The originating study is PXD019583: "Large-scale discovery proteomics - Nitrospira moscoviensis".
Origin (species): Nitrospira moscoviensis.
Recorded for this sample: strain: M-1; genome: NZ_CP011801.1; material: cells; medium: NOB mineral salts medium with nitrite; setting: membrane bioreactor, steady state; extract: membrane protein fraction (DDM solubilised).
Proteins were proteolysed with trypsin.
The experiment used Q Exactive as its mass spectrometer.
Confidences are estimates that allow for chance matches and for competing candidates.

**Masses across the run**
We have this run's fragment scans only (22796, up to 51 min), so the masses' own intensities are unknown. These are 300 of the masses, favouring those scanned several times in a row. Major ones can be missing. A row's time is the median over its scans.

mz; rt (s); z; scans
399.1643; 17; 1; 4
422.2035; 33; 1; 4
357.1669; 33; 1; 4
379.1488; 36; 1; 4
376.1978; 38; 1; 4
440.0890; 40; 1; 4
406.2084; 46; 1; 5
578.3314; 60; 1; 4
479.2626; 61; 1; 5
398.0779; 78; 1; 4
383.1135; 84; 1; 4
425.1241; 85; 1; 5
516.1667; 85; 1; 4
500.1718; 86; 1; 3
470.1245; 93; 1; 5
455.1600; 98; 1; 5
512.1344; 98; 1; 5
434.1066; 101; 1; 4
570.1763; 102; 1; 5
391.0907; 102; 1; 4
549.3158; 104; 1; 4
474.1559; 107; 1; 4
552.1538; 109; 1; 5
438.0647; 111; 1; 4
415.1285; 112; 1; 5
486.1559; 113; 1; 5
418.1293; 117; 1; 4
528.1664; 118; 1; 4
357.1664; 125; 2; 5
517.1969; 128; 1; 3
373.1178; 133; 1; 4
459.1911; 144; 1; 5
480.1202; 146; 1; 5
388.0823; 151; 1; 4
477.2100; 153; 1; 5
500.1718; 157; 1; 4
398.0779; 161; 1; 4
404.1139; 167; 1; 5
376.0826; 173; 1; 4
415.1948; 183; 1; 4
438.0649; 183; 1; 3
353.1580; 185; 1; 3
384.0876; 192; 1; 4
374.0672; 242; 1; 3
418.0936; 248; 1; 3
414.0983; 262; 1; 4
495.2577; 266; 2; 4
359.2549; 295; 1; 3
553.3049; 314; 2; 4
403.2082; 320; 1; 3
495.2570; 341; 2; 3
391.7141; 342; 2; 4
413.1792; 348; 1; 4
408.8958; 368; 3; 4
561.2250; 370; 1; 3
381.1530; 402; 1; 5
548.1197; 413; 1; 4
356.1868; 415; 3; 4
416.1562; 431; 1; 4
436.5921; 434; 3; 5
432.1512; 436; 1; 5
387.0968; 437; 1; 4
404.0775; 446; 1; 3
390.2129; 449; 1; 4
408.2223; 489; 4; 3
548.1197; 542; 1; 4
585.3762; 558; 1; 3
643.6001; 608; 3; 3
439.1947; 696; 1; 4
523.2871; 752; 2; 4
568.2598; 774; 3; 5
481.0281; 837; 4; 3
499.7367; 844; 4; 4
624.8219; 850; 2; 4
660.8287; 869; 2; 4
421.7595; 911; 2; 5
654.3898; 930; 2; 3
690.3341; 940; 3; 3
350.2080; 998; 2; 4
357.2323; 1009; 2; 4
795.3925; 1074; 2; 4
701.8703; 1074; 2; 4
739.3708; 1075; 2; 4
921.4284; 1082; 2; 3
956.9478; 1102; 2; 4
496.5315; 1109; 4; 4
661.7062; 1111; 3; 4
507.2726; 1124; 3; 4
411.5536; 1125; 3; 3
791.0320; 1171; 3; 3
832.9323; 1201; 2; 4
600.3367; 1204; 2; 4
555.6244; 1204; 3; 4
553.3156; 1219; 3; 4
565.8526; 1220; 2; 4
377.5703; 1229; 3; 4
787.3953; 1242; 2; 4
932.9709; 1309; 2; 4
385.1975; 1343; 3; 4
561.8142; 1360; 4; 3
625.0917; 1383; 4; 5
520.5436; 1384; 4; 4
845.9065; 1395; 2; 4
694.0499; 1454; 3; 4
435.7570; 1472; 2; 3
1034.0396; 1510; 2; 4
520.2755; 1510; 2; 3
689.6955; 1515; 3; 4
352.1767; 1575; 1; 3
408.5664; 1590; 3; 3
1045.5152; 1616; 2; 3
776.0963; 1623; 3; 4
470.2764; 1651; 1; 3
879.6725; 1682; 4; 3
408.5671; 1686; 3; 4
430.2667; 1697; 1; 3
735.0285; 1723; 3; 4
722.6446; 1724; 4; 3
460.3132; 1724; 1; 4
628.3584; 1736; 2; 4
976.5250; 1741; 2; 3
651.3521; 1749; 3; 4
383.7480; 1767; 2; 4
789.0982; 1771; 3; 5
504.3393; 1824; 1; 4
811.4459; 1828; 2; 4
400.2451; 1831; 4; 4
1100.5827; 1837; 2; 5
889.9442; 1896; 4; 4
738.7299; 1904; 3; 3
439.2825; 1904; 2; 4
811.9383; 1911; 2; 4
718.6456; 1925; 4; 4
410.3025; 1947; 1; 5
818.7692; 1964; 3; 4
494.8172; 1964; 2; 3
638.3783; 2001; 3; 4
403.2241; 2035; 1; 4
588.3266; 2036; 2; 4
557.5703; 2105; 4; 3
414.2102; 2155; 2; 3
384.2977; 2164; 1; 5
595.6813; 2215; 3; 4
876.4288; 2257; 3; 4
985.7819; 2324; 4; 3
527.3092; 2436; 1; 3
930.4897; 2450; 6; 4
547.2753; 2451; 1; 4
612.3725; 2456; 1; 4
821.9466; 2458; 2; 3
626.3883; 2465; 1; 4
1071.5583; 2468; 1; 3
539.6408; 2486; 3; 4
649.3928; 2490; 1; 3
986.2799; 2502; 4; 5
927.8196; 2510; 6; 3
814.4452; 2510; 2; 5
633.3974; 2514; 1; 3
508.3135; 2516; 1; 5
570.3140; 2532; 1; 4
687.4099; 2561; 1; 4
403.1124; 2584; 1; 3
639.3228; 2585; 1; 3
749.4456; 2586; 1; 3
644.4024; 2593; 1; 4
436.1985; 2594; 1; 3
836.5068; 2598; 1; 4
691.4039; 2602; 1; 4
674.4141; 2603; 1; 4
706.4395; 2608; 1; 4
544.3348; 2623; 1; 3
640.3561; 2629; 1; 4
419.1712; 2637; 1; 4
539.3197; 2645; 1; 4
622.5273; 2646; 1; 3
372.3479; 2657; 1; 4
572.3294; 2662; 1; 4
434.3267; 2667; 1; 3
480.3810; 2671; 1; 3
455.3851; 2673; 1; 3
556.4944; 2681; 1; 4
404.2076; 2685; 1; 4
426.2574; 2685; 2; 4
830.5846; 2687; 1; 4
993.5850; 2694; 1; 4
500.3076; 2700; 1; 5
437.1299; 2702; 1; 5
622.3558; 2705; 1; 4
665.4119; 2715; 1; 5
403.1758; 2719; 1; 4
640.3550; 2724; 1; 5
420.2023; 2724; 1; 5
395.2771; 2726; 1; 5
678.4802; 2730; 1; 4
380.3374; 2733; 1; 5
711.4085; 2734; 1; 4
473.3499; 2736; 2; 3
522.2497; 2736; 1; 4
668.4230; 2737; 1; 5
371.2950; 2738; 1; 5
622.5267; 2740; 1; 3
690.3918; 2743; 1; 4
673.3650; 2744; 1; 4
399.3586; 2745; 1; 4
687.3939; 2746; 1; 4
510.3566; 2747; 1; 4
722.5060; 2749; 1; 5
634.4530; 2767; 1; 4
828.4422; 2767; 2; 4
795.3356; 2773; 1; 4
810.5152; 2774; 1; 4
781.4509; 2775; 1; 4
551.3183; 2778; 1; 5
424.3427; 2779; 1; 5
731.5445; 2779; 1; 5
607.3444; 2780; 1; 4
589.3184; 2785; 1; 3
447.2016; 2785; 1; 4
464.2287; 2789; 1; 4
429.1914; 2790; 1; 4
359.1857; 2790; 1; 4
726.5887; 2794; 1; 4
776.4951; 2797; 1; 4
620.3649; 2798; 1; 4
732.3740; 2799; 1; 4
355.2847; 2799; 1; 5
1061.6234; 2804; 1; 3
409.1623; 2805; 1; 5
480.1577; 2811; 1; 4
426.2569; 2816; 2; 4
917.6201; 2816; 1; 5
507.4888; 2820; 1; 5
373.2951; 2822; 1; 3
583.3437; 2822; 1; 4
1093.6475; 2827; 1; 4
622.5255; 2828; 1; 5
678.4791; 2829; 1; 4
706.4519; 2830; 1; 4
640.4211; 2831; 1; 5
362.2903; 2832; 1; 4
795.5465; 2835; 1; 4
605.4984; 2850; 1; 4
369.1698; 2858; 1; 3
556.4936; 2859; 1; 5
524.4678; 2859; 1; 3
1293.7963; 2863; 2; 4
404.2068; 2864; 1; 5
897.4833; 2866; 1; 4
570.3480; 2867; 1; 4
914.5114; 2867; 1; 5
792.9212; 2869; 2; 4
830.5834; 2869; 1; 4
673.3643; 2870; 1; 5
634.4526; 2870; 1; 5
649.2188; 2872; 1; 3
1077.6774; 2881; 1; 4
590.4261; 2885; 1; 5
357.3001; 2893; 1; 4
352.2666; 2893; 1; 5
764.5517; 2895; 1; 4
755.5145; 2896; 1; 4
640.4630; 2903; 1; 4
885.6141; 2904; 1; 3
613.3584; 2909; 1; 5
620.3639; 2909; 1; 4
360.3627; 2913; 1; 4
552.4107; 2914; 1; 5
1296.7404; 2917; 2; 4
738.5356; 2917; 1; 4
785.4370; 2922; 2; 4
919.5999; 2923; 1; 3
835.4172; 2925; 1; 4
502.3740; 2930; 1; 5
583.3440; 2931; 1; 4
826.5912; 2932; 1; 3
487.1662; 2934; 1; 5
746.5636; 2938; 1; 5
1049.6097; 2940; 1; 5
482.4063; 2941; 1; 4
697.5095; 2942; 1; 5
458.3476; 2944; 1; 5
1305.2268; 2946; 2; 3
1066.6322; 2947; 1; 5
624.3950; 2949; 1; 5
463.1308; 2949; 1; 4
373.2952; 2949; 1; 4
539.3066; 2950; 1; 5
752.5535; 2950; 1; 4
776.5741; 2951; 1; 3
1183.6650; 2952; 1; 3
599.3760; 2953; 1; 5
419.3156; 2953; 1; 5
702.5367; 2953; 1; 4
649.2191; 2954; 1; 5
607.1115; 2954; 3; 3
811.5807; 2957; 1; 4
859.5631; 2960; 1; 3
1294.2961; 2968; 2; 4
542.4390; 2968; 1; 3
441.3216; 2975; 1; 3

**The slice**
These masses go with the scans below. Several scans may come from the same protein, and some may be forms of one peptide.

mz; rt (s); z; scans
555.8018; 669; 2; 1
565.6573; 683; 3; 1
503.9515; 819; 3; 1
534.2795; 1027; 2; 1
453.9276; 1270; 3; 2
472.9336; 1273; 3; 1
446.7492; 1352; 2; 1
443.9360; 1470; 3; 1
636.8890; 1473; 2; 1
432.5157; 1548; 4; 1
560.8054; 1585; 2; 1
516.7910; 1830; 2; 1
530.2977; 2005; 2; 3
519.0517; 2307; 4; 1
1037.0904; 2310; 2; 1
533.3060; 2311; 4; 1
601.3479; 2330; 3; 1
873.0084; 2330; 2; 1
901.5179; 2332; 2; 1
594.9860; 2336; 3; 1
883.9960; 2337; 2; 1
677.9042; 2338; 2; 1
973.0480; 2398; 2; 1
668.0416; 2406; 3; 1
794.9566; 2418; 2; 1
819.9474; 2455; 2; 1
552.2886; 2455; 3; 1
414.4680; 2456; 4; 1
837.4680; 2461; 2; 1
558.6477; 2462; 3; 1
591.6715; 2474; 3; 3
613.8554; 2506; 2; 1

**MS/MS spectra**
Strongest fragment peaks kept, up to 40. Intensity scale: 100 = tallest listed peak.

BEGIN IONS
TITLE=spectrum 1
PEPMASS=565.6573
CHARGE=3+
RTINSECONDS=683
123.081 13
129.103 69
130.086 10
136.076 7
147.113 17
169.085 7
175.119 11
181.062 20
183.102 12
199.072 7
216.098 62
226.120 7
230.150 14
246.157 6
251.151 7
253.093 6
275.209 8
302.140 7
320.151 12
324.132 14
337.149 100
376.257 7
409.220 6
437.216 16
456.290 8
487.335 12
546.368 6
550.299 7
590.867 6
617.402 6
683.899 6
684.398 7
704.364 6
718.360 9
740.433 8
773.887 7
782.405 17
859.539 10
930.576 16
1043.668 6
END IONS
Possible peptides:
1) SQIADHLAGK(cam)AGITKK [favoured, 75%]
2) none of these [outside chance, 25%]
Fragment annotation: 129.103 y1-H2O | 130.086 y1-NH3 | 147.113 y1 | 199.072 b2-NH3 | 216.098 b2 | 275.209 y2 | 324.132 int. ADH | 376.257 y3 | 437.216 int. IADH | 546.368 y5 | 590.867 y11^2 | 617.402 y6 | 683.899 y13^2 | 684.398 y13^2 iso1 | 740.433 y14^2 | 859.539 y8 | 930.576 y9 | 1043.668 y10

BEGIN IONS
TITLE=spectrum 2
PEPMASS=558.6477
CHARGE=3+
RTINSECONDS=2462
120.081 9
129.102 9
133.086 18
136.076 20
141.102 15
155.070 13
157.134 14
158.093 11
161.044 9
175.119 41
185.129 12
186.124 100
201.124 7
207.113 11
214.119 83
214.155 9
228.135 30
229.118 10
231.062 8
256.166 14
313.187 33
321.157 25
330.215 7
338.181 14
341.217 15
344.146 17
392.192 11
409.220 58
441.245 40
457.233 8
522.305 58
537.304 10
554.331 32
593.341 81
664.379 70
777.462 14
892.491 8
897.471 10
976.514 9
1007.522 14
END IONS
Possible peptides:
1) (cam)-GVVQILDDLAALAYR [favoured, 75%]
2) none of these [outside chance, 25%]
Fragment annotation: 136.076 Y immonium | 157.134 int. LA-CO | 158.093 y1-NH3 | 175.119 y1 | 185.129 int. LA | 186.124 a2 | 201.124 int. LD-CO | 214.119 b2 | 228.135 int. VQ | 229.118 int. LD | 231.062 int. DD | 256.166 int. LAA | 313.187 b3 | 321.157 y2-NH3 | 338.181 y2 | 341.217 int. VQI | 344.146 int. LDD | 392.192 y3-NH3 | 409.220 y3 | 441.245 b4 | 457.233 int. ILDD | 522.305 y4 | 537.304 b5-NH3 | 554.331 b5 | 593.341 y5 | 664.379 y6 | 777.462 y7 | 892.491 y8 | 897.471 b8 | 1007.522 y9

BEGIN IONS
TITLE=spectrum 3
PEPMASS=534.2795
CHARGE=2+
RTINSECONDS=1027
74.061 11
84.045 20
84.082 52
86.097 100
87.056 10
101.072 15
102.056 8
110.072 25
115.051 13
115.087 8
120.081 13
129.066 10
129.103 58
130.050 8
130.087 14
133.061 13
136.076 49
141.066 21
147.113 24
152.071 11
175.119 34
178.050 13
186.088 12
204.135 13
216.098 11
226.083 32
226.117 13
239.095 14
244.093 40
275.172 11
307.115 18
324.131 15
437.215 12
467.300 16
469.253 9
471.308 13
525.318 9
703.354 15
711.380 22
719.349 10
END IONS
Possible peptides:
1) (fo)-SQIADHLAGK [probable, 85%]
2) none of these [outside chance, 15%]
Fragment annotation: 84.045 Q-NH3 immonium | 84.082 K-NH3 immonium | 86.097 L/I immonium | 101.072 Q immonium | 110.072 H immonium | 129.103 y1-H2O | 130.087 y1-NH3 | 147.113 y1 | 204.135 y2 | 216.098 a2 | 226.083 b2-H2O | 244.093 b2 | 275.172 y3 | 324.131 int. ADH | 437.215 int. IADH | 525.318 y5 | 711.380 y7

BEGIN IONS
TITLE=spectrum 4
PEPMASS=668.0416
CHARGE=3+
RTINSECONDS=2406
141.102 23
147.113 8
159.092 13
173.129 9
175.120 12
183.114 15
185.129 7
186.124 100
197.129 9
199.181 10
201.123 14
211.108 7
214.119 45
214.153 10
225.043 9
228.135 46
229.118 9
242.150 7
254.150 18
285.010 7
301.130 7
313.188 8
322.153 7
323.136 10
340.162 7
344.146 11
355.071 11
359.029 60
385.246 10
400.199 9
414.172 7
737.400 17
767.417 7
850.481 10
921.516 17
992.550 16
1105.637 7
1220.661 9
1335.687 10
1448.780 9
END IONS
Possible peptides:
1) (cam)-GVVQILDDLAALAYREAK [favoured, 70%]
2) none of these [outside chance, 30%]
Fragment annotation: 147.113 y1 | 185.129 int. LA | 186.124 a2 | 201.123 y2-NH3 | 214.119 b2 | 214.153 int. QI-CO | 228.135 int. VQ | 229.118 int. LD | 242.150 int. QI | 313.188 b3 | 344.146 int. LDD | 737.400 y6 | 850.481 y7 | 921.516 y8 | 992.550 y9 | 1105.637 y10 | 1220.661 y11 | 1335.687 y12 | 1448.780 y13

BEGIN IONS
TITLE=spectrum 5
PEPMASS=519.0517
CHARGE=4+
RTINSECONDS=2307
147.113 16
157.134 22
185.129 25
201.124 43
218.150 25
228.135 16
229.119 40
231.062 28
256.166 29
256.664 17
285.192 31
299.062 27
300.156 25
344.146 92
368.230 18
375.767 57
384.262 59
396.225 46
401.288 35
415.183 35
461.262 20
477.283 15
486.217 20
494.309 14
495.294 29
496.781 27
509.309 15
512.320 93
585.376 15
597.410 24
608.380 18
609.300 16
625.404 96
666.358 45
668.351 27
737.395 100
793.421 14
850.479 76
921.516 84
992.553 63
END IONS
Possible peptides:
1) KGVVQILDDLAALAYREAK [secure, 99%]
Fragment annotation: 147.113 y1 | 157.134 int. LA-CO | 185.129 int. LA | 201.124 y2-NH3 | 218.150 y2 | 228.135 int. VQ | 229.119 int. LD | 231.062 int. DD | 256.166 int. GVV | 256.664 b5^2 | 285.192 b3 | 300.156 int. DLA | 344.146 int. LDD | 384.262 b4 | 415.183 int. DDLA | 461.262 y8^2 | 494.309 b5-H2O | 495.294 b5-NH3 | 496.781 y9^2 | 512.320 b5 | 597.410 a6 | 608.380 b6-NH3 | 625.404 b6 | 666.358 y5 | 668.351 y12^2 | 737.395 y6 | 850.479 y7 | 921.516 y8 | 992.553 y9

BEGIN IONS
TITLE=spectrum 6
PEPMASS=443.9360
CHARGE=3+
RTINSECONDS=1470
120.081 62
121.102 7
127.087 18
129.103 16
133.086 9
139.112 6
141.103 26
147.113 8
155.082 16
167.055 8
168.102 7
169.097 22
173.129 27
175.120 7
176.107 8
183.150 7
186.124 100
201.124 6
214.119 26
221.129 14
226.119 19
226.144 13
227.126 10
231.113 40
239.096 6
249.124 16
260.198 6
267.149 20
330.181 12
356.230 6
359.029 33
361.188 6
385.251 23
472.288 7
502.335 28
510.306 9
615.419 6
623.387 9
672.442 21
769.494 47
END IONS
Possible peptides:
1) NVFTVPGIGK(cam)LK [favoured, 75%]
2) none of these [outside chance, 25%]
Fragment annotation: 120.081 F immonium | 127.087 int. PG-CO | 129.103 y1-H2O | 147.113 y1 | 155.082 int. PG | 173.129 int. TV-CO | 186.124 a2 | 201.124 int. TV | 214.119 b2 | 221.129 int. FT-CO | 231.113 int. FT-H2O | 249.124 int. FT | 260.198 y2 | 356.230 int. IGK(cam) | 361.188 b3 | 385.251 y7^2 | 502.335 y4 | 510.306 int. PGIGK(cam) | 615.419 y5 | 623.387 int. PGIGK(cam)L | 672.442 y6 | 769.494 y7

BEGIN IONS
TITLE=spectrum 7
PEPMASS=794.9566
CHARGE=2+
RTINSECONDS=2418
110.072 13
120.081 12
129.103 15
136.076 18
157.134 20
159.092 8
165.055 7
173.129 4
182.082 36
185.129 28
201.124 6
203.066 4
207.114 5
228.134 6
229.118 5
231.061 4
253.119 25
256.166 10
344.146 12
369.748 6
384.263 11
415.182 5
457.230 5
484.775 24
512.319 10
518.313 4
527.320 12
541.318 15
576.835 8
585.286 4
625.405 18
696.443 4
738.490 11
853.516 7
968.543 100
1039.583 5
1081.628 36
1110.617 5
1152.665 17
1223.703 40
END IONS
Relative to scan 5, the neutral mass is about 484.28 Da lighter. The peaks in common include that scan's b4, b5 and b6. Moved by the same mass: scan 5's y5 to 182.082 (y1 here), y6 to 253.119 (y2 here).
Possible peptides:
1) KGVVQILDDLAALAY [secure, 99%]
Fragment annotation: 136.076 Y immonium | 157.134 int. LA-CO | 182.082 y1 | 185.129 int. LA | 201.124 int. LD-CO | 203.066 int. DD-CO | 228.134 int. VQ | 229.118 int. LD | 231.061 int. DD | 253.119 y2 | 256.166 int. GVV | 344.146 int. LDD | 369.748 b7^2 | 384.263 b4 | 415.182 int. DDLA | 457.230 int. ILDD | 484.775 b9^2 | 512.319 b5 | 541.318 b10^2 | 576.835 b11^2 | 625.405 b6 | 738.490 b7 | 853.516 b8 | 968.543 b9 | 1081.628 b10 | 1152.665 b11 | 1223.703 b12

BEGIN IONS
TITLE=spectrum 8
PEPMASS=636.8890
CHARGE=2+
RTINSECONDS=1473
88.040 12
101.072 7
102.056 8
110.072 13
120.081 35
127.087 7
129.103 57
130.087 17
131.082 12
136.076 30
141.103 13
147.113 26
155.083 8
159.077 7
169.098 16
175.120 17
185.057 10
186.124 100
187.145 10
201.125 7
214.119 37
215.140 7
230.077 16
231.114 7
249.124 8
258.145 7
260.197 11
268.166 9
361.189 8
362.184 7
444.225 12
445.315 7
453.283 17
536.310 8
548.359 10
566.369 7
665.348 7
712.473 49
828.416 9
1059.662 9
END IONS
Possible peptides:
1) NVFTVPGIGKLK [secure, 99%]
Fragment annotation: 120.081 F immonium | 127.087 int. PG-CO | 129.103 y1-H2O | 130.087 y1-NH3 | 147.113 y1 | 155.083 int. PG | 186.124 a2 | 201.125 int. TV | 214.119 b2 | 231.114 int. FT-H2O | 249.124 int. FT | 260.197 y2 | 268.166 int. PGI | 361.189 b3 | 444.225 b4-H2O | 445.315 y4 | 453.283 int. PGIGK | 566.369 int. PGIGKL | 712.473 y7 | 1059.662 y10

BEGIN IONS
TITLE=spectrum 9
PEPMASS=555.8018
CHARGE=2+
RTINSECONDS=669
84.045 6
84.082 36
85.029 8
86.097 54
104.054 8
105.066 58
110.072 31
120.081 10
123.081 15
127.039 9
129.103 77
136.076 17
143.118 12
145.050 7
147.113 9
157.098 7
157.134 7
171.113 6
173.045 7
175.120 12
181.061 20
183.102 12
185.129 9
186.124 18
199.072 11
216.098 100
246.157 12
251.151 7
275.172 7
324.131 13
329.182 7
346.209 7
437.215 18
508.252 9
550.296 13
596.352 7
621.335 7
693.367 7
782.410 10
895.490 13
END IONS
Possible peptides:
1) SQIADHLAGKA [secure, 99%]
Fragment annotation: 84.045 Q-NH3 immonium | 84.082 K-NH3 immonium | 86.097 L/I immonium | 110.072 H immonium | 199.072 b2-NH3 | 216.098 b2 | 275.172 y3 | 324.131 int. ADH | 329.182 b3 | 346.209 y4 | 437.215 int. IADH | 596.352 y6 | 693.367 y7-H2O | 782.410 y8 | 895.490 y9

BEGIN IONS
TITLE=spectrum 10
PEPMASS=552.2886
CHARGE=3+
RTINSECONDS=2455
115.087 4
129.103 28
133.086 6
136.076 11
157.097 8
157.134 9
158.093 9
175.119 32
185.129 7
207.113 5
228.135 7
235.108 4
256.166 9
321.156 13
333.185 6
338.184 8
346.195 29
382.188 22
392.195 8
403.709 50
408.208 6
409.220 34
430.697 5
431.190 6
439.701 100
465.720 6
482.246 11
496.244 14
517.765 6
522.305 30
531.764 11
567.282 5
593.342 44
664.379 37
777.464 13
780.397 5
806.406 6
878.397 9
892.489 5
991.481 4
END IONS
Possible peptides:
1) GVVQILDDLAALAYR, carrying a calcium ion in place of two protons (+37.947 Da) at an undetermined site [probable, 90%]
Fragment annotation: 129.103 a2 | 136.076 Y immonium | 157.097 b2 | 157.134 int. LA-CO | 158.093 y1-NH3 | 175.119 y1 | 185.129 int. LA | 207.113 int. AY-CO | 228.135 int. VQ | 235.108 int. AY | 256.166 b3 | 321.156 y2-NH3 | 338.184 y2 | 392.195 y3-NH3 | 409.220 y3 | 522.305 y4 | 593.342 y5 | 664.379 y6 | 777.464 y7 | 878.397 b8 | 892.489 y8 | 991.481 b9

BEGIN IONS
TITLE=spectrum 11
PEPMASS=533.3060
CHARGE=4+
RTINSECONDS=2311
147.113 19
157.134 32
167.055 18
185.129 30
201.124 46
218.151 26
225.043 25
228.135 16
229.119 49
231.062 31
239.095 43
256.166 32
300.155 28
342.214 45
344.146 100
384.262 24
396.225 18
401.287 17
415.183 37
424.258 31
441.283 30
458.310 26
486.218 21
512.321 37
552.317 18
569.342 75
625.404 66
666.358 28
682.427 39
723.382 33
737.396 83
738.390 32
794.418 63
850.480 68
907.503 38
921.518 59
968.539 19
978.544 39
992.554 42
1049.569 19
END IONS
Against scan 5, the neutral mass is about 57.02 Da heavier. Shared peaks include scan 5's y1, y2, y5, y6, y7, y8 and y9. Moved by the same mass: scan 5's b3 to 342.214, b4 to 441.283, b5 to 569.342, b6 to 682.427.
Possible peptides:
1) (cam)-KGVVQILDDLAALAYREAK [favoured, 70%]
2) none of these [outside chance, 30%]
Fragment annotation: 147.113 y1 | 157.134 int. LA-CO | 185.129 int. LA | 201.124 y2-NH3 | 218.151 y2 | 228.135 int. VQ | 229.119 int. LD | 231.062 int. DD | 256.166 int. GVV | 300.155 int. DLA | 342.214 b3 | 344.146 int. LDD | 415.183 int. DDLA | 424.258 b4-NH3 | 441.283 b4 | 552.317 b5-NH3 | 569.342 b5 | 666.358 y5 | 682.427 b6 | 737.396 y6 | 850.480 y7 | 921.518 y8 | 992.554 y9

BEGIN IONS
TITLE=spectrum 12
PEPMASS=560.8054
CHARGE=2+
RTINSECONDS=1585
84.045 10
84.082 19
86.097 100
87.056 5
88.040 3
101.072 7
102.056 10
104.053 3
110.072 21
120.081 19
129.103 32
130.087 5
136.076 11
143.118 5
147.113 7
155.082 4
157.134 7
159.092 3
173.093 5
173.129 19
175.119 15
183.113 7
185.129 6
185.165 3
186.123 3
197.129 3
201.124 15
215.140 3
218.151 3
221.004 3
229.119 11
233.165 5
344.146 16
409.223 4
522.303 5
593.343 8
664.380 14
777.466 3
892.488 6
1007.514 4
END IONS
Against scan 10, this peptide measures about 534.25 Da lighter. Recurring here: scan 10's y1, y3, y4, y5, y6, y7 and y8. Shifted by that mass: that scan's b8 to 344.146 (b3 here).
Possible peptides:
1) LDDLAALAYR [secure, 99%]
Fragment annotation: 86.097 L/I immonium | 88.040 D immonium | 136.076 Y immonium | 157.134 int. LA-CO | 175.119 y1 | 185.129 int. LA | 201.124 a2 | 229.119 b2 | 344.146 b3 | 409.223 y3 | 522.303 y4 | 593.343 y5 | 664.380 y6 | 777.466 y7 | 892.488 y8 | 1007.514 y9

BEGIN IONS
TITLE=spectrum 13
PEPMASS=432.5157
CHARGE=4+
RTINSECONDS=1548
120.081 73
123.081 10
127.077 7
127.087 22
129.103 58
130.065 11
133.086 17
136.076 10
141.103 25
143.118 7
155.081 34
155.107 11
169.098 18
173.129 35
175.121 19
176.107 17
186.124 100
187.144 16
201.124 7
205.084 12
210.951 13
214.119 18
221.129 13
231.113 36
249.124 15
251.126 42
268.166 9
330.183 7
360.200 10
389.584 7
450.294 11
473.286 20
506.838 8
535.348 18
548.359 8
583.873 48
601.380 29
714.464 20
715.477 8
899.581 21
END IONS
Against scan 8, the neutral mass is about 454.27 Da heavier. Recurring here: scan 8's b2. Moved by the same mass: that scan's y1 to 601.380 (y5 here), y2 to 714.464 (y6 here), y4 to 899.581 (y8 here).
Possible peptides:
1) NVFTVPGIGKLKLANR [secure, 99%]
Fragment annotation: 120.081 F immonium | 127.087 int. PG-CO | 155.081 int. PG | 173.129 int. TV-CO | 175.121 y1 | 186.124 a2 | 201.124 int. TV | 214.119 b2 | 221.129 int. FT-CO | 231.113 int. FT-H2O | 249.124 int. FT | 268.166 int. PGI | 360.200 y3 | 389.584 y11^3 | 450.294 y8^2 | 473.286 y4 | 506.838 y9^2 | 535.348 y10^2 | 583.873 y11^2 | 601.380 y5 | 714.464 y6 | 899.581 y8

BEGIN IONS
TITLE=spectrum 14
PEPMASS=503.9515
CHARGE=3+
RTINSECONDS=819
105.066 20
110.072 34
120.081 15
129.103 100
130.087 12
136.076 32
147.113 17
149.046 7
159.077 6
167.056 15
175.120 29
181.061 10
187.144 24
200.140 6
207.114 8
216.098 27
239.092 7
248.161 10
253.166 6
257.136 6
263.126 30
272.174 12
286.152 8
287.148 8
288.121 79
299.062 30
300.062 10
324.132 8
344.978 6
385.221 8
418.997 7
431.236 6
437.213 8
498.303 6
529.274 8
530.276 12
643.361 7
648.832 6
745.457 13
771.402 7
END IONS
Possible peptides:
1) SQIADHLAGKAGITK [probable, 90%]
Fragment annotation: 110.072 H immonium | 129.103 y1-H2O | 130.087 y1-NH3 | 147.113 y1 | 216.098 b2 | 248.161 y2 | 498.303 y10^2 | 745.457 y8

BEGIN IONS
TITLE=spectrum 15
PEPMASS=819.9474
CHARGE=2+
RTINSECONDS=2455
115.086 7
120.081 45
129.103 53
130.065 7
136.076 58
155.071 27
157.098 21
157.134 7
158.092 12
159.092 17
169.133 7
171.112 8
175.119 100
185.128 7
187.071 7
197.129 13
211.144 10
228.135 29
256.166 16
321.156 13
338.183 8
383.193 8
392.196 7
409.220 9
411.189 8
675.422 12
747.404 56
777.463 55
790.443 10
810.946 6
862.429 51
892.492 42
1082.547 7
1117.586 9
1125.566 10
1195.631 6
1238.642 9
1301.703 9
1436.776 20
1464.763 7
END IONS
Relative to scan 10, this peptide measures about 15.96 Da lighter. Recurring here: that scan's b2, b3, y1, y2, y3, y7 and y8. Shifted by that mass: scan 10's b8 to 862.429.
Possible peptides:
1) GVVQILDDLAALAYR with a sodium ion in place of a proton (+21.982 Da); the site is not settled [probable, 90%]
Fragment annotation: 129.103 a2 | 136.076 Y immonium | 157.098 b2 | 157.134 int. LA-CO | 158.092 y1-NH3 | 175.119 y1 | 185.128 int. LA | 228.135 int. VQ | 256.166 b3 | 321.156 y2-NH3 | 338.183 y2 | 392.196 y3-NH3 | 409.220 y3 | 747.404 b7 | 777.463 y7 | 810.946 prec-H2O^2 | 862.429 b8 | 892.492 y8 | 1117.586 b11 | 1125.566 y10-NH3 | 1238.642 y11-NH3 | 1301.703 b13 | 1436.776 a14 | 1464.763 b14

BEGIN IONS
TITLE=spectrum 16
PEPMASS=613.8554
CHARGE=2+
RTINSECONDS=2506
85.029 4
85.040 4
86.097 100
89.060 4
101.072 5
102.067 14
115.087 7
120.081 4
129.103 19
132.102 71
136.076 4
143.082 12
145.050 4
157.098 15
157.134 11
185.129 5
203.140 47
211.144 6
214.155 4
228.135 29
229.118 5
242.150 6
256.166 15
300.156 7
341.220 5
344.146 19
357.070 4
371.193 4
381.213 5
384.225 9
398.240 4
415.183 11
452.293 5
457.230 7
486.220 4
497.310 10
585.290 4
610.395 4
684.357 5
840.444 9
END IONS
Possible peptides:
1) GVVQILDDLAAL [secure, 99%]
Fragment annotation: 86.097 L/I immonium | 101.072 Q immonium | 115.087 int. AA-CO | 129.103 a2 | 132.102 y1 | 143.082 int. AA | 157.098 b2 | 185.129 y2-H2O | 203.140 y2 | 214.155 int. QI-CO | 228.135 int. VQ | 229.118 int. LD | 242.150 int. QI | 256.166 b3 | 300.156 int. DLA | 341.220 int. VQI | 344.146 int. LDD | 371.193 int. DLAA | 384.225 b4 | 415.183 int. DDLA | 457.230 int. ILDD | 497.310 b5 | 610.395 b6 | 840.444 b8

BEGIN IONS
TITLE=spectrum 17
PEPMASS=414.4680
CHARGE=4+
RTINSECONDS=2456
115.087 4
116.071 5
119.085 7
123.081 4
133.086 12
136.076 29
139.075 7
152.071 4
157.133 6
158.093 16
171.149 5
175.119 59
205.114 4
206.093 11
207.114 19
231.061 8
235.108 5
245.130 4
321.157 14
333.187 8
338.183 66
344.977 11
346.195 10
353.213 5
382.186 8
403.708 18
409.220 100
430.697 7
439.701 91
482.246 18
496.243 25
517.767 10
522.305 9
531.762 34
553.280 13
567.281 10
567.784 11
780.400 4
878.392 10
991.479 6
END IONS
Possible peptides:
1) GVVQILDDLAALAYR, carrying a calcium ion in place of two protons (+37.947 Da) at an undetermined site [uncertain, 40%]
2) none of these [uncertain, 60%]
Fragment annotation: 136.076 Y immonium | 158.093 y1-NH3 | 175.119 y1 | 205.114 y3^2 | 207.114 int. AY-CO | 235.108 int. AY | 321.157 y2-NH3 | 338.183 y2 | 409.220 y3 | 522.305 y4 | 878.392 b8 | 991.479 b9

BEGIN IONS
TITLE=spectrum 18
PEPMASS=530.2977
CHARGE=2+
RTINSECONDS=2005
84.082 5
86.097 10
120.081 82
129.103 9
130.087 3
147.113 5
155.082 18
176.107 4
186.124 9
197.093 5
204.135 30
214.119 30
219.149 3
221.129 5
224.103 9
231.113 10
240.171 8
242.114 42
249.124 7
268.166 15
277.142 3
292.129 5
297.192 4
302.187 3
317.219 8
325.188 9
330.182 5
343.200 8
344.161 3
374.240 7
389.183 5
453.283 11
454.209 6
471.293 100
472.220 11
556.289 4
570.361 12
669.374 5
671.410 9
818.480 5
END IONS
Possible peptides:
1) (fo)-NVFTVPGIGK [probable, 85%]
2) none of these [outside chance, 15%]
Fragment annotation: 84.082 K-NH3 immonium | 86.097 L/I immonium | 120.081 F immonium | 129.103 y1-H2O | 130.087 y1-NH3 | 147.113 y1 | 155.082 int. PG | 186.124 y2-H2O | 204.135 y2 | 214.119 a2 | 221.129 int. FT-CO | 224.103 b2-H2O | 231.113 int. FT-H2O | 242.114 b2 | 249.124 int. FT | 268.166 int. PGI | 317.219 y3 | 325.188 int. PGIG | 374.240 y4 | 389.183 b3 | 471.293 y5 | 472.220 b4-H2O | 570.361 y6 | 671.410 y7 | 818.480 y8

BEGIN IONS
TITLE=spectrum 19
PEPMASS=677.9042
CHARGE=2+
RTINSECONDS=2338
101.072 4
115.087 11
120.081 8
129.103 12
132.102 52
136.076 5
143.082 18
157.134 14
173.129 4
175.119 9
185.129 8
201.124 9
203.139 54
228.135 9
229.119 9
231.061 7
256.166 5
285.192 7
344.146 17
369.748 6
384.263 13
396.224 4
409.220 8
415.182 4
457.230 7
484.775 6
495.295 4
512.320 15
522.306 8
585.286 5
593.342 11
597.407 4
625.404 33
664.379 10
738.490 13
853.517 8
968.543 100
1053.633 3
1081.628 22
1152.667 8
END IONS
Relative to scan 16, the neutral mass is about 128.10 Da heavier. Recurring here: that scan's y1 and y2. Moved by the same mass: that scan's b2 to 285.192 (b3 here), b3 to 384.263 (b4 here), b4 to 512.320 (b5 here), b5 to 625.404 (b6 here), b6 to 738.490 (b7 here).
Possible peptides:
1) KGVVQILDDLAAL [secure, 99%]
Fragment annotation: 101.072 Q immonium | 115.087 int. AA-CO | 132.102 y1 | 143.082 int. AA | 185.129 y2-H2O | 201.124 int. LD-CO | 203.139 y2 | 228.135 int. VQ | 229.119 int. LD | 231.061 int. DD | 256.166 y3-H2O | 285.192 b3 | 344.146 int. LDD | 369.748 b7^2 | 384.263 b4 | 415.182 int. DDLA | 457.230 int. ILDD | 484.775 b9^2 | 495.295 b5-NH3 | 512.320 b5 | 597.407 a6 | 625.404 b6 | 738.490 b7 | 853.517 b8 | 968.543 b9 | 1053.633 a10 | 1081.628 b10 | 1152.667 b11

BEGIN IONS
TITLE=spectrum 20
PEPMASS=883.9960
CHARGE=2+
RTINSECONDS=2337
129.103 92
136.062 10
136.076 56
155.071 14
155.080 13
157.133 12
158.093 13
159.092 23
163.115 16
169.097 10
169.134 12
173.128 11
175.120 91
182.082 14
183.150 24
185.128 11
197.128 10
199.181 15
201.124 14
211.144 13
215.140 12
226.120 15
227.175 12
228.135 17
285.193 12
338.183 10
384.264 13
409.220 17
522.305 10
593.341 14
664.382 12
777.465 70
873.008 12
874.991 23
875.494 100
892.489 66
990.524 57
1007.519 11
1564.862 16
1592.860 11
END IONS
Relative to scan 15, this peptide measures about 128.10 Da heavier. The peaks in common include scan 15's y1, y2, y3, y7 and y8. Shifted by that mass: scan 15's b2 to 285.193 (b3 here), b3 to 384.264 (b4 here), b7 to 875.494 (b8 here), b8 to 990.524 (b9 here), b14 to 1592.860 (b15 here).
Possible peptides:
1) KGVVQILDDLAALAYR with a sodium ion in place of a proton (+21.982 Da); the site is not settled [probable, 90%]
Fragment annotation: 136.076 Y immonium | 157.133 int. LA-CO | 158.093 y1-NH3 | 169.097 b2-NH3 | 175.120 y1 | 185.128 int. LA | 199.181 int. IL-CO | 227.175 int. IL | 228.135 int. VQ | 285.193 b3 | 338.183 y2 | 384.264 b4 | 409.220 y3 | 522.305 y4 | 593.341 y5 | 664.382 y6 | 777.465 y7 | 874.991 prec-H2O^2 | 875.494 b8 | 892.489 y8 | 990.524 b9 | 1592.860 b15

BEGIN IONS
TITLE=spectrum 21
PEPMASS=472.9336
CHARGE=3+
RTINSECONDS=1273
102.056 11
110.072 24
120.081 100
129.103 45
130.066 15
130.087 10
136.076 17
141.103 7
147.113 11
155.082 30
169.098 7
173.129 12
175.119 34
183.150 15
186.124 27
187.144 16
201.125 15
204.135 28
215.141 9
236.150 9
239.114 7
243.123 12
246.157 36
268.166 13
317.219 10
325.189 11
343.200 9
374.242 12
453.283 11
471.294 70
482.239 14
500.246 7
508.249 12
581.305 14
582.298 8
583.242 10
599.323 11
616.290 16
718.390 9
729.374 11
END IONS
Compared with scan 18, this peptide measures about 357.20 Da heavier. Recurring here: that scan's y1, y2, y3, y4 and y5.
Possible peptides:
1) (cam)-EAKNVFTVPGIGK [uncertain, 50%]
2) EAK(cam)NVFTVPGIGK [outside chance, 20%]
3) none of these [outside chance, 30%]
Fragment annotation (best match): 102.056 E immonium | 120.081 F immonium | 129.103 y1-H2O | 130.087 y1-NH3 | 147.113 y1 | 155.082 int. PG | 173.129 int. TV-CO | 186.124 y2-H2O | 201.125 int. TV | 204.135 y2 | 236.150 y5^2 | 268.166 int. PGI | 317.219 y3 | 325.189 int. PGIG | 374.242 y4 | 471.294 y5 | 482.239 b4-H2O | 500.246 b4 | 581.305 b5-H2O

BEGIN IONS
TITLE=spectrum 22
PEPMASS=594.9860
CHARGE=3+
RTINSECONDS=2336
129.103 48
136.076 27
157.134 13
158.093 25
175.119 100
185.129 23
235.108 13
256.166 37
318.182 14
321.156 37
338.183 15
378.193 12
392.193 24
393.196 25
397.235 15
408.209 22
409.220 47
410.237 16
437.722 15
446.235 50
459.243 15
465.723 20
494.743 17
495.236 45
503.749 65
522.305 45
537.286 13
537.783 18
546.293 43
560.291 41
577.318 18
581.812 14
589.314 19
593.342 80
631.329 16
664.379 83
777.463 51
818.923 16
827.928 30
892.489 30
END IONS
Against scan 10, this peptide measures about 128.09 Da heavier. Shared peaks include that scan's y1, y2, y3, y4, y5, y6 and y7.
Possible peptides:
1) KGVVQILDDLAALAYR with a calcium ion in place of two protons (+37.947 Da); the site is not settled [probable, 90%]
Fragment annotation: 136.076 Y immonium | 157.134 int. LA-CO | 158.093 y1-NH3 | 175.119 y1 | 185.129 int. LA | 235.108 int. AY | 256.166 int. GVV | 321.156 y2-NH3 | 338.183 y2 | 392.193 y3-NH3 | 409.220 y3 | 465.723 y8^2 | 494.743 b9-H2O^2 | 495.236 b9-NH3^2 | 503.749 b9^2 | 522.305 y4 | 560.291 b10^2 | 589.314 prec-NH3^3 | 593.342 y5 | 631.329 b12^2 | 664.379 y6 | 777.463 y7 | 818.923 y15-H2O^2 | 827.928 y15^2

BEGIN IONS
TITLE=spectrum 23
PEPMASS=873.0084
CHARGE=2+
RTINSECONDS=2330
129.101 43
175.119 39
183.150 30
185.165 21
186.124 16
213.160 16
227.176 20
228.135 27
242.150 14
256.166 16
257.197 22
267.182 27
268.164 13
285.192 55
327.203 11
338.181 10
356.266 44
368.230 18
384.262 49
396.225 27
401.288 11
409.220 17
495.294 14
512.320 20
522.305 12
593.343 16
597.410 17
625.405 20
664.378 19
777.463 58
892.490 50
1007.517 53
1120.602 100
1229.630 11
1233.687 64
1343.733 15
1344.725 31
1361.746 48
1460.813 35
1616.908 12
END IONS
Compared with scan 20, this peptide measures about 21.98 Da lighter. Shared peaks include that scan's y1, y2, y3, y4, y5, y6, y7 and y8.
Possible peptides:
1) KGVVQILDDLAALAYR [secure, 99%]
Fragment annotation: 175.119 y1 | 186.124 b2 | 227.176 int. IL | 228.135 int. VQ | 242.150 int. QI | 256.166 int. GVV | 257.197 a3 | 267.182 b3-H2O | 268.164 b3-NH3 | 285.192 b3 | 327.203 int. VVQ | 338.181 y2 | 356.266 a4 | 384.262 b4 | 409.220 y3 | 495.294 b5-NH3 | 512.320 b5 | 522.305 y4 | 593.343 y5 | 597.410 a6 | 625.405 b6 | 664.378 y6 | 777.463 y7 | 892.490 y8 | 1007.517 y9 | 1120.602 y10 | 1233.687 y11 | 1343.733 y12-H2O | 1344.725 y12-NH3 | 1361.746 y12 | 1460.813 y13 | 1616.908 y15

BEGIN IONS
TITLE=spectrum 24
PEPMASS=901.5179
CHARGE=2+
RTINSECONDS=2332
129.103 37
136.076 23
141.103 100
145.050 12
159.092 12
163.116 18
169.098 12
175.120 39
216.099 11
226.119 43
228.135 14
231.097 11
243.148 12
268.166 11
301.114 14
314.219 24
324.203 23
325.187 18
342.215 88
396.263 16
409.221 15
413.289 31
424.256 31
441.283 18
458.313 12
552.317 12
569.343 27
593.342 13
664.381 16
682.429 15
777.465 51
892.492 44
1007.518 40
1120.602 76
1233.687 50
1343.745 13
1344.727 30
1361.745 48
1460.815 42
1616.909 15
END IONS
Against scan 23, this peptide measures about 57.02 Da heavier. Recurring here: that scan's y7, y8, y9, y10, y11, y12, y13 and y15. Shifted by that mass: scan 23's b2 to 243.148, b3 to 342.215, b4 to 441.283, b5 to 569.343, b6 to 682.429.
Possible peptides:
1) (cam)-KGVVQILDDLAALAYR [probable, 85%]
2) none of these [outside chance, 15%]
Fragment annotation: 136.076 Y immonium | 175.120 y1 | 226.119 b2-NH3 | 228.135 int. VQ | 243.148 b2 | 314.219 a3 | 324.203 b3-H2O | 325.187 b3-NH3 | 342.215 b3 | 409.221 y3 | 413.289 a4 | 424.256 b4-NH3 | 441.283 b4 | 552.317 b5-NH3 | 569.343 b5 | 593.342 y5 | 664.381 y6 | 682.429 b6 | 777.465 y7 | 892.492 y8 | 1007.518 y9 | 1120.602 y10 | 1233.687 y11 | 1343.745 y12-H2O | 1344.727 y12-NH3 | 1361.745 y12 | 1460.815 y13 | 1616.909 y15

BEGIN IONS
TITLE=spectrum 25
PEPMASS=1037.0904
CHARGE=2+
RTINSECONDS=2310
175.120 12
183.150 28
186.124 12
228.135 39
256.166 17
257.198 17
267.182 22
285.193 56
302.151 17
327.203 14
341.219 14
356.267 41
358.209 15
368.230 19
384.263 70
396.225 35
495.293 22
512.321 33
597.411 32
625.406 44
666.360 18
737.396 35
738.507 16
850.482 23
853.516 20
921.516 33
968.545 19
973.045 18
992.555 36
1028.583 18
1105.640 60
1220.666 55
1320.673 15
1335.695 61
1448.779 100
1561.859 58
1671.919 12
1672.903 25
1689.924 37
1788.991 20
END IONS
Same neutral mass as scan 5, at another charge and at about the same time. Recurring here: scan 5's b4, b5, b6, y5, y6, y7, y8 and y9.
Possible peptides:
1) KGVVQILDDLAALAYREAK [secure, 99%]
Fragment annotation: 186.124 b2 | 228.135 int. VQ | 256.166 int. GVV | 257.198 a3 | 267.182 b3-H2O | 285.193 b3 | 327.203 int. VVQ | 341.219 int. VQI | 356.267 a4 | 384.263 b4 | 495.293 b5-NH3 | 512.321 b5 | 597.411 a6 | 625.406 b6 | 666.360 y5 | 737.396 y6 | 850.482 y7 | 853.516 b8 | 921.516 y8 | 968.545 b9 | 973.045 y18^2 | 992.555 y9 | 1028.583 prec-NH3^2 | 1105.640 y10 | 1220.666 y11 | 1335.695 y12 | 1448.779 y13 | 1561.859 y14 | 1671.919 y15-H2O | 1672.903 y15-NH3 | 1689.924 y15 | 1788.991 y16

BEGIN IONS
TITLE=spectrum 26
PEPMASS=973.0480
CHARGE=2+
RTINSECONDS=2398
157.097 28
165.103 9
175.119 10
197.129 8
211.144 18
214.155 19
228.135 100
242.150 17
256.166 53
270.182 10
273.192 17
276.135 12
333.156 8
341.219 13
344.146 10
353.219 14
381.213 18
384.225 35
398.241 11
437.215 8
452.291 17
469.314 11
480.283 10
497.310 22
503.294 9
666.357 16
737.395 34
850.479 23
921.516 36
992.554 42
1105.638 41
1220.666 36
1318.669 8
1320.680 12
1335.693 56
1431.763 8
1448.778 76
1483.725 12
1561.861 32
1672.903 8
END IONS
Relative to scan 25, the neutral mass is about 128.08 Da lighter. Recurring here: that scan's y7, y8, y9, y10, y11, y12, y13 and y14. Shifted by that mass: scan 25's b6 to 497.310 (b5 here).
Possible peptides:
1) GVVQILDDLAALAYREAK [secure, 99%]
Fragment annotation: 157.097 b2 | 214.155 int. QI-CO | 228.135 int. VQ | 242.150 int. QI | 256.166 b3 | 341.219 int. VQI | 344.146 int. LDD | 384.225 b4 | 469.314 a5 | 480.283 b5-NH3 | 497.310 b5 | 503.294 y4 | 666.357 y5 | 737.395 y6 | 850.479 y7 | 921.516 y8 | 992.554 y9 | 1105.638 y10 | 1220.666 y11 | 1318.669 y12-NH3 | 1335.693 y12 | 1431.763 y13-NH3 | 1448.778 y13 | 1561.861 y14 | 1672.903 y15-NH3

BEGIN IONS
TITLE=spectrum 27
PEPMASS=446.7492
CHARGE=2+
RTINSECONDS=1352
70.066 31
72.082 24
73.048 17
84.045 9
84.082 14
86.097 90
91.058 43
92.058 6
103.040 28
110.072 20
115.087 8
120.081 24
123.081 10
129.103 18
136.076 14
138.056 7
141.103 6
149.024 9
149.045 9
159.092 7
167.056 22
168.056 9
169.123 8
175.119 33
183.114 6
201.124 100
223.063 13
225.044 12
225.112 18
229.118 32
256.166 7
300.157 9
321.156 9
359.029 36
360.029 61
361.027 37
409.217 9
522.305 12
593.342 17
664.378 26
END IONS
Against scan 12, the neutral mass is about 228.11 Da lighter. Shared peaks include that scan's y1, y3, y4, y5 and y6.
Possible peptides:
1) DLAALAYR [secure, 98%]
Fragment annotation: 86.097 L/I immonium | 136.076 Y immonium | 175.119 y1 | 201.124 a2 | 229.118 b2 | 256.166 int. LAA | 300.157 b3 | 321.156 y2-NH3 | 409.217 y3 | 522.305 y4 | 593.342 y5 | 664.378 y6

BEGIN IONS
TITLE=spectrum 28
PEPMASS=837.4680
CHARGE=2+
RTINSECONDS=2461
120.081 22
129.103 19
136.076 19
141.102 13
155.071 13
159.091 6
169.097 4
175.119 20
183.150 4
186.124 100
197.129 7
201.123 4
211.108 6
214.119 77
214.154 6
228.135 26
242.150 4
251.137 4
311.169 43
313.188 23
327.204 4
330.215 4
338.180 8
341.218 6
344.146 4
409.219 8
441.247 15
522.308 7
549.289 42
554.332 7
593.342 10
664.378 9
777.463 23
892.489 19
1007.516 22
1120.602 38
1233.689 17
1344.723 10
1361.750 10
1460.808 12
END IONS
Relative to scan 24, the neutral mass is about 128.10 Da lighter. The peaks in common include that scan's y6, y7, y8, y9, y10, y11, y12 and y13. Shifted by that mass: scan 24's b3 to 214.119 (b2 here), b4 to 313.188 (b3 here), b5 to 441.247 (b4 here), b6 to 554.332 (b5 here).
Possible peptides:
1) (cam)-GVVQILDDLAALAYR [favoured, 70%]
2) none of these [outside chance, 30%]
Fragment annotation: 136.076 Y immonium | 175.119 y1 | 186.124 a2 | 214.119 b2 | 214.154 int. QI-CO | 228.135 int. VQ | 242.150 int. QI | 313.188 b3 | 327.204 int. VVQ | 338.180 y2 | 341.218 int. VQI | 344.146 int. LDD | 409.219 y3 | 441.247 b4 | 522.308 y4 | 554.332 b5 | 593.342 y5 | 664.378 y6 | 777.463 y7 | 892.489 y8 | 1007.516 y9 | 1120.602 y10 | 1233.689 y11 | 1344.723 y12-NH3 | 1361.750 y12 | 1460.808 y13

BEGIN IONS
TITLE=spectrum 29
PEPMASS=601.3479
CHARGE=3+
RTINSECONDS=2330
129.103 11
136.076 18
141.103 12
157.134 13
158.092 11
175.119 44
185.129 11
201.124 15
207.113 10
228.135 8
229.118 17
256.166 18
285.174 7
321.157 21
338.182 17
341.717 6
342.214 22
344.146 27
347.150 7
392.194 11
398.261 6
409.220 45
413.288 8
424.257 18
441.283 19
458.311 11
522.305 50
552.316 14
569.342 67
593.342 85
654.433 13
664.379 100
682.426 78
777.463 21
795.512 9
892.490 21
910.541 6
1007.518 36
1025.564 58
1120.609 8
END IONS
The same neutral mass as scan 24, at another charge and at about the same time. The peaks in common include scan 24's y1, y3, y5, y6, y7, y8, y9 and y10.
Possible peptides:
1) (cam)-KGVVQILDDLAALAYR [favoured, 65%]
2) K(cam)GVVQILDDLAALAYR [outside chance, 10%]
3) none of these [outside chance, 25%]
Fragment annotation (best match): 136.076 Y immonium | 157.134 int. LA-CO | 158.092 y1-NH3 | 175.119 y1 | 185.129 int. LA | 201.124 int. LD-CO | 228.135 int. VQ | 229.118 int. LD | 256.166 int. GVV | 285.174 b5^2 | 321.157 y2-NH3 | 338.182 y2 | 341.717 b6^2 | 342.214 b3 | 344.146 int. LDD | 392.194 y3-NH3 | 398.261 b7^2 | 409.220 y3 | 413.288 a4 | 424.257 b4-NH3 | 441.283 b4 | 522.305 y4 | 552.316 b5-NH3 | 569.342 b5 | 593.342 y5 | 654.433 a6 | 664.379 y6 | 682.426 b6 | 777.463 y7 | 795.512 b7 | 892.490 y8 | 910.541 b8 | 1007.518 y9 | 1025.564 b9 | 1120.609 y10

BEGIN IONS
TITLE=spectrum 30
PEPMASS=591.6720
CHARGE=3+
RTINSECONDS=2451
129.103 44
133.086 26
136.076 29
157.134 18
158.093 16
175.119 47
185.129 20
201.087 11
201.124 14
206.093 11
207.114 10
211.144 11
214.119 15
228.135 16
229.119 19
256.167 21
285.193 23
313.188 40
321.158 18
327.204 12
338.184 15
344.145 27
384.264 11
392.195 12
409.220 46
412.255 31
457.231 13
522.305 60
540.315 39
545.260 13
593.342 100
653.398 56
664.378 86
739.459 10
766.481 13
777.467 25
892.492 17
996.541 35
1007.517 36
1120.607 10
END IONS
Against scan 23, this peptide measures about 27.99 Da heavier. Recurring here: that scan's y3, y4, y5, y6, y7, y8, y9 and y10. Moved by the same mass: scan 23's b2 to 214.119, b3 to 313.188, b4 to 412.255, b5 to 540.315, b6 to 653.398.
Possible peptides:
1) (fo)-KGVVQILDDLAALAYR [favoured, 75%]
2) none of these [outside chance, 25%]
Fragment annotation: 129.103 a1 | 136.076 Y immonium | 157.134 int. LA-CO | 158.093 y1-NH3 | 175.119 y1 | 185.129 int. LA | 201.124 int. LD-CO | 214.119 b2 | 228.135 int. VQ | 229.119 int. LD | 256.167 int. GVV | 285.193 a3 | 313.188 b3 | 321.158 y2-NH3 | 327.204 b6^2 | 338.184 y2 | 344.145 int. LDD | 384.264 a4 | 392.195 y3-NH3 | 409.220 y3 | 412.255 b4 | 457.231 int. ILDD | 522.305 y4 | 540.315 b5 | 593.342 y5 | 653.398 b6 | 664.378 y6 | 766.481 b7 | 777.467 y7 | 892.492 y8 | 996.541 b9 | 1007.517 y9 | 1120.607 y10

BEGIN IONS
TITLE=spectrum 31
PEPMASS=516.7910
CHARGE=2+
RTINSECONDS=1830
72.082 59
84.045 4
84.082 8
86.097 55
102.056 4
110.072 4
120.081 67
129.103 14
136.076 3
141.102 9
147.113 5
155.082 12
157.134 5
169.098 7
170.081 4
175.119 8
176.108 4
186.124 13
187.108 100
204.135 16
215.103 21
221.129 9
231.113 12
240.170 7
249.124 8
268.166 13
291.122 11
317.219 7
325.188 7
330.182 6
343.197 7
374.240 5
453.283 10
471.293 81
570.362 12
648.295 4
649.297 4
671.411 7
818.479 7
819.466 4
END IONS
Relative to scan 18, this peptide measures about 27.01 Da lighter. Shared peaks include that scan's y1, y2, y3, y4, y5, y6, y7 and y8. Moved by the same mass: scan 18's b2 to 215.103.
Possible peptides:
1) N(deam)VFTVPGIGK [secure, 98%]
Fragment annotation: 72.082 V immonium | 84.082 K-NH3 immonium | 86.097 L/I immonium | 120.081 F immonium | 129.103 y1-H2O | 147.113 y1 | 155.082 int. PG | 186.124 y2-H2O | 187.108 a2 | 204.135 y2 | 215.103 b2 | 221.129 int. FT-CO | 231.113 int. FT-H2O | 249.124 int. FT | 268.166 int. PGI | 317.219 y3 | 325.188 int. PGIG | 374.240 y4 | 471.293 y5 | 570.362 y6 | 671.411 y7 | 818.479 y8

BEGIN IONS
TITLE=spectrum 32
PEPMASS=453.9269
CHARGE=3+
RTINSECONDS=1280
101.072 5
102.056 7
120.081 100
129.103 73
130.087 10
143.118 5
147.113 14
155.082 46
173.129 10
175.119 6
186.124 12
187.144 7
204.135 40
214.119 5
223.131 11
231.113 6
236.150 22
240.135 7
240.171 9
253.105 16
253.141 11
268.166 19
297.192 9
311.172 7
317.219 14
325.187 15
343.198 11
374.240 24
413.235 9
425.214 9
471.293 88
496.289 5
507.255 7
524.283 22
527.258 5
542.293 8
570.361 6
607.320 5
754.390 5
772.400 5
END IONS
Relative to scan 18, the neutral mass is about 300.18 Da heavier. Shared peaks include scan 18's y1, y2, y3, y4, y5 and y6. Shifted by that mass: that scan's b2 to 542.293 (b5 here).
Possible peptides:
1) EAKNVFTVPGIGK [secure, 99%]
Fragment annotation: 102.056 a1 | 120.081 F immonium | 129.103 y1-H2O | 130.087 y1-NH3 | 147.113 y1 | 155.082 int. PG | 186.124 y2-H2O | 204.135 y2 | 214.119 int. NV | 236.150 y5^2 | 268.166 int. PGI | 311.172 b3-H2O | 317.219 y3 | 325.187 int. PGIG | 374.240 y4 | 425.214 b4-H2O | 471.293 y5 | 524.283 b5-H2O | 542.293 b5 | 570.361 y6 | 772.400 b7-H2O

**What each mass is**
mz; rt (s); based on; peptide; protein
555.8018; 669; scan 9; SQIADHLAGKA; hupB
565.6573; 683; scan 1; SQIADHLAGK(cam)AGITKK (uncertain); hupB, if the peptide is right
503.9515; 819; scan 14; SQIADHLAGKAGITK; hupB
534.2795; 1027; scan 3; (fo)-SQIADHLAGK; hupB
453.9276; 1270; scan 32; EAKNVFTVPGIGK; hupB
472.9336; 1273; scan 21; (cam)-EAKNVFTVPGIGK (uncertain); hupB, if the peptide is right
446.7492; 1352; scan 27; DLAALAYR; hupB
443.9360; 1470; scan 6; NVFTVPGIGK(cam)LK (uncertain); hupB, if the peptide is right
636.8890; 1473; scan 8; NVFTVPGIGKLK; hupB
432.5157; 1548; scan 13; NVFTVPGIGKLKLANR; hupB
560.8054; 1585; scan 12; LDDLAALAYR; hupB
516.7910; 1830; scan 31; N(deam)VFTVPGIGK; hupB
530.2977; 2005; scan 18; (fo)-NVFTVPGIGK; hupB
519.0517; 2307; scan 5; KGVVQILDDLAALAYREAK; hupB
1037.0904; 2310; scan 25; KGVVQILDDLAALAYREAK; hupB
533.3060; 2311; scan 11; (cam)-KGVVQILDDLAALAYREAK (uncertain); hupB, if the peptide is right
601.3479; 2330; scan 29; (cam)-KGVVQILDDLAALAYR (uncertain); hupB, if the peptide is right
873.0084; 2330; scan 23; KGVVQILDDLAALAYR; hupB
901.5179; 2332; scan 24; (cam)-KGVVQILDDLAALAYR; hupB
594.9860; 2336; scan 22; KGVVQILDDLAALAYR, carrying a calcium ion in place of two protons (+37.947 Da) at an undetermined site; hupB
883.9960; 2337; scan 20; KGVVQILDDLAALAYR + a sodium ion in place of a proton (+21.982 Da) (site open); hupB
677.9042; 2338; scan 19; KGVVQILDDLAAL; hupB
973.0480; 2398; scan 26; GVVQILDDLAALAYREAK; hupB
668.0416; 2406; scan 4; (cam)-GVVQILDDLAALAYREAK (uncertain); hupB, if the peptide is right
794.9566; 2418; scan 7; KGVVQILDDLAALAY; hupB
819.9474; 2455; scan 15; GVVQILDDLAALAYR, carrying a sodium ion in place of a proton (+21.982 Da) at an undetermined site; hupB
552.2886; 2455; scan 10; GVVQILDDLAALAYR + a calcium ion in place of two protons (+37.947 Da) (site open); hupB
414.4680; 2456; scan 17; GVVQILDDLAALAYR with a calcium ion in place of two protons (+37.947 Da); the site is not settled (only a guess); hupB, if the peptide is right
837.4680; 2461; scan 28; (cam)-GVVQILDDLAALAYR (uncertain); hupB, if the peptide is right
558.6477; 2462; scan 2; (cam)-GVVQILDDLAALAYR (uncertain); hupB, if the peptide is right
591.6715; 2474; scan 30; (fo)-KGVVQILDDLAALAYR (uncertain); hupB, if the peptide is right
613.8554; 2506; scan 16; GVVQILDDLAAL; hupB

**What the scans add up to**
- Scans 3, 5, 7, 8, 9, 10, 12, 13, 14, 15, 16, 18, 19, 20, 22, 23, 24, 25, 26, 27, 31 and 32: 16 peptides of Viral histone-like protein (hupB, A0A0K2GIF8). These scans cover residues 8-57 of its 96 residues. Scans 1, 2, 4, 6, 11, 17, 21, 28, 29 and 30 may belong here too.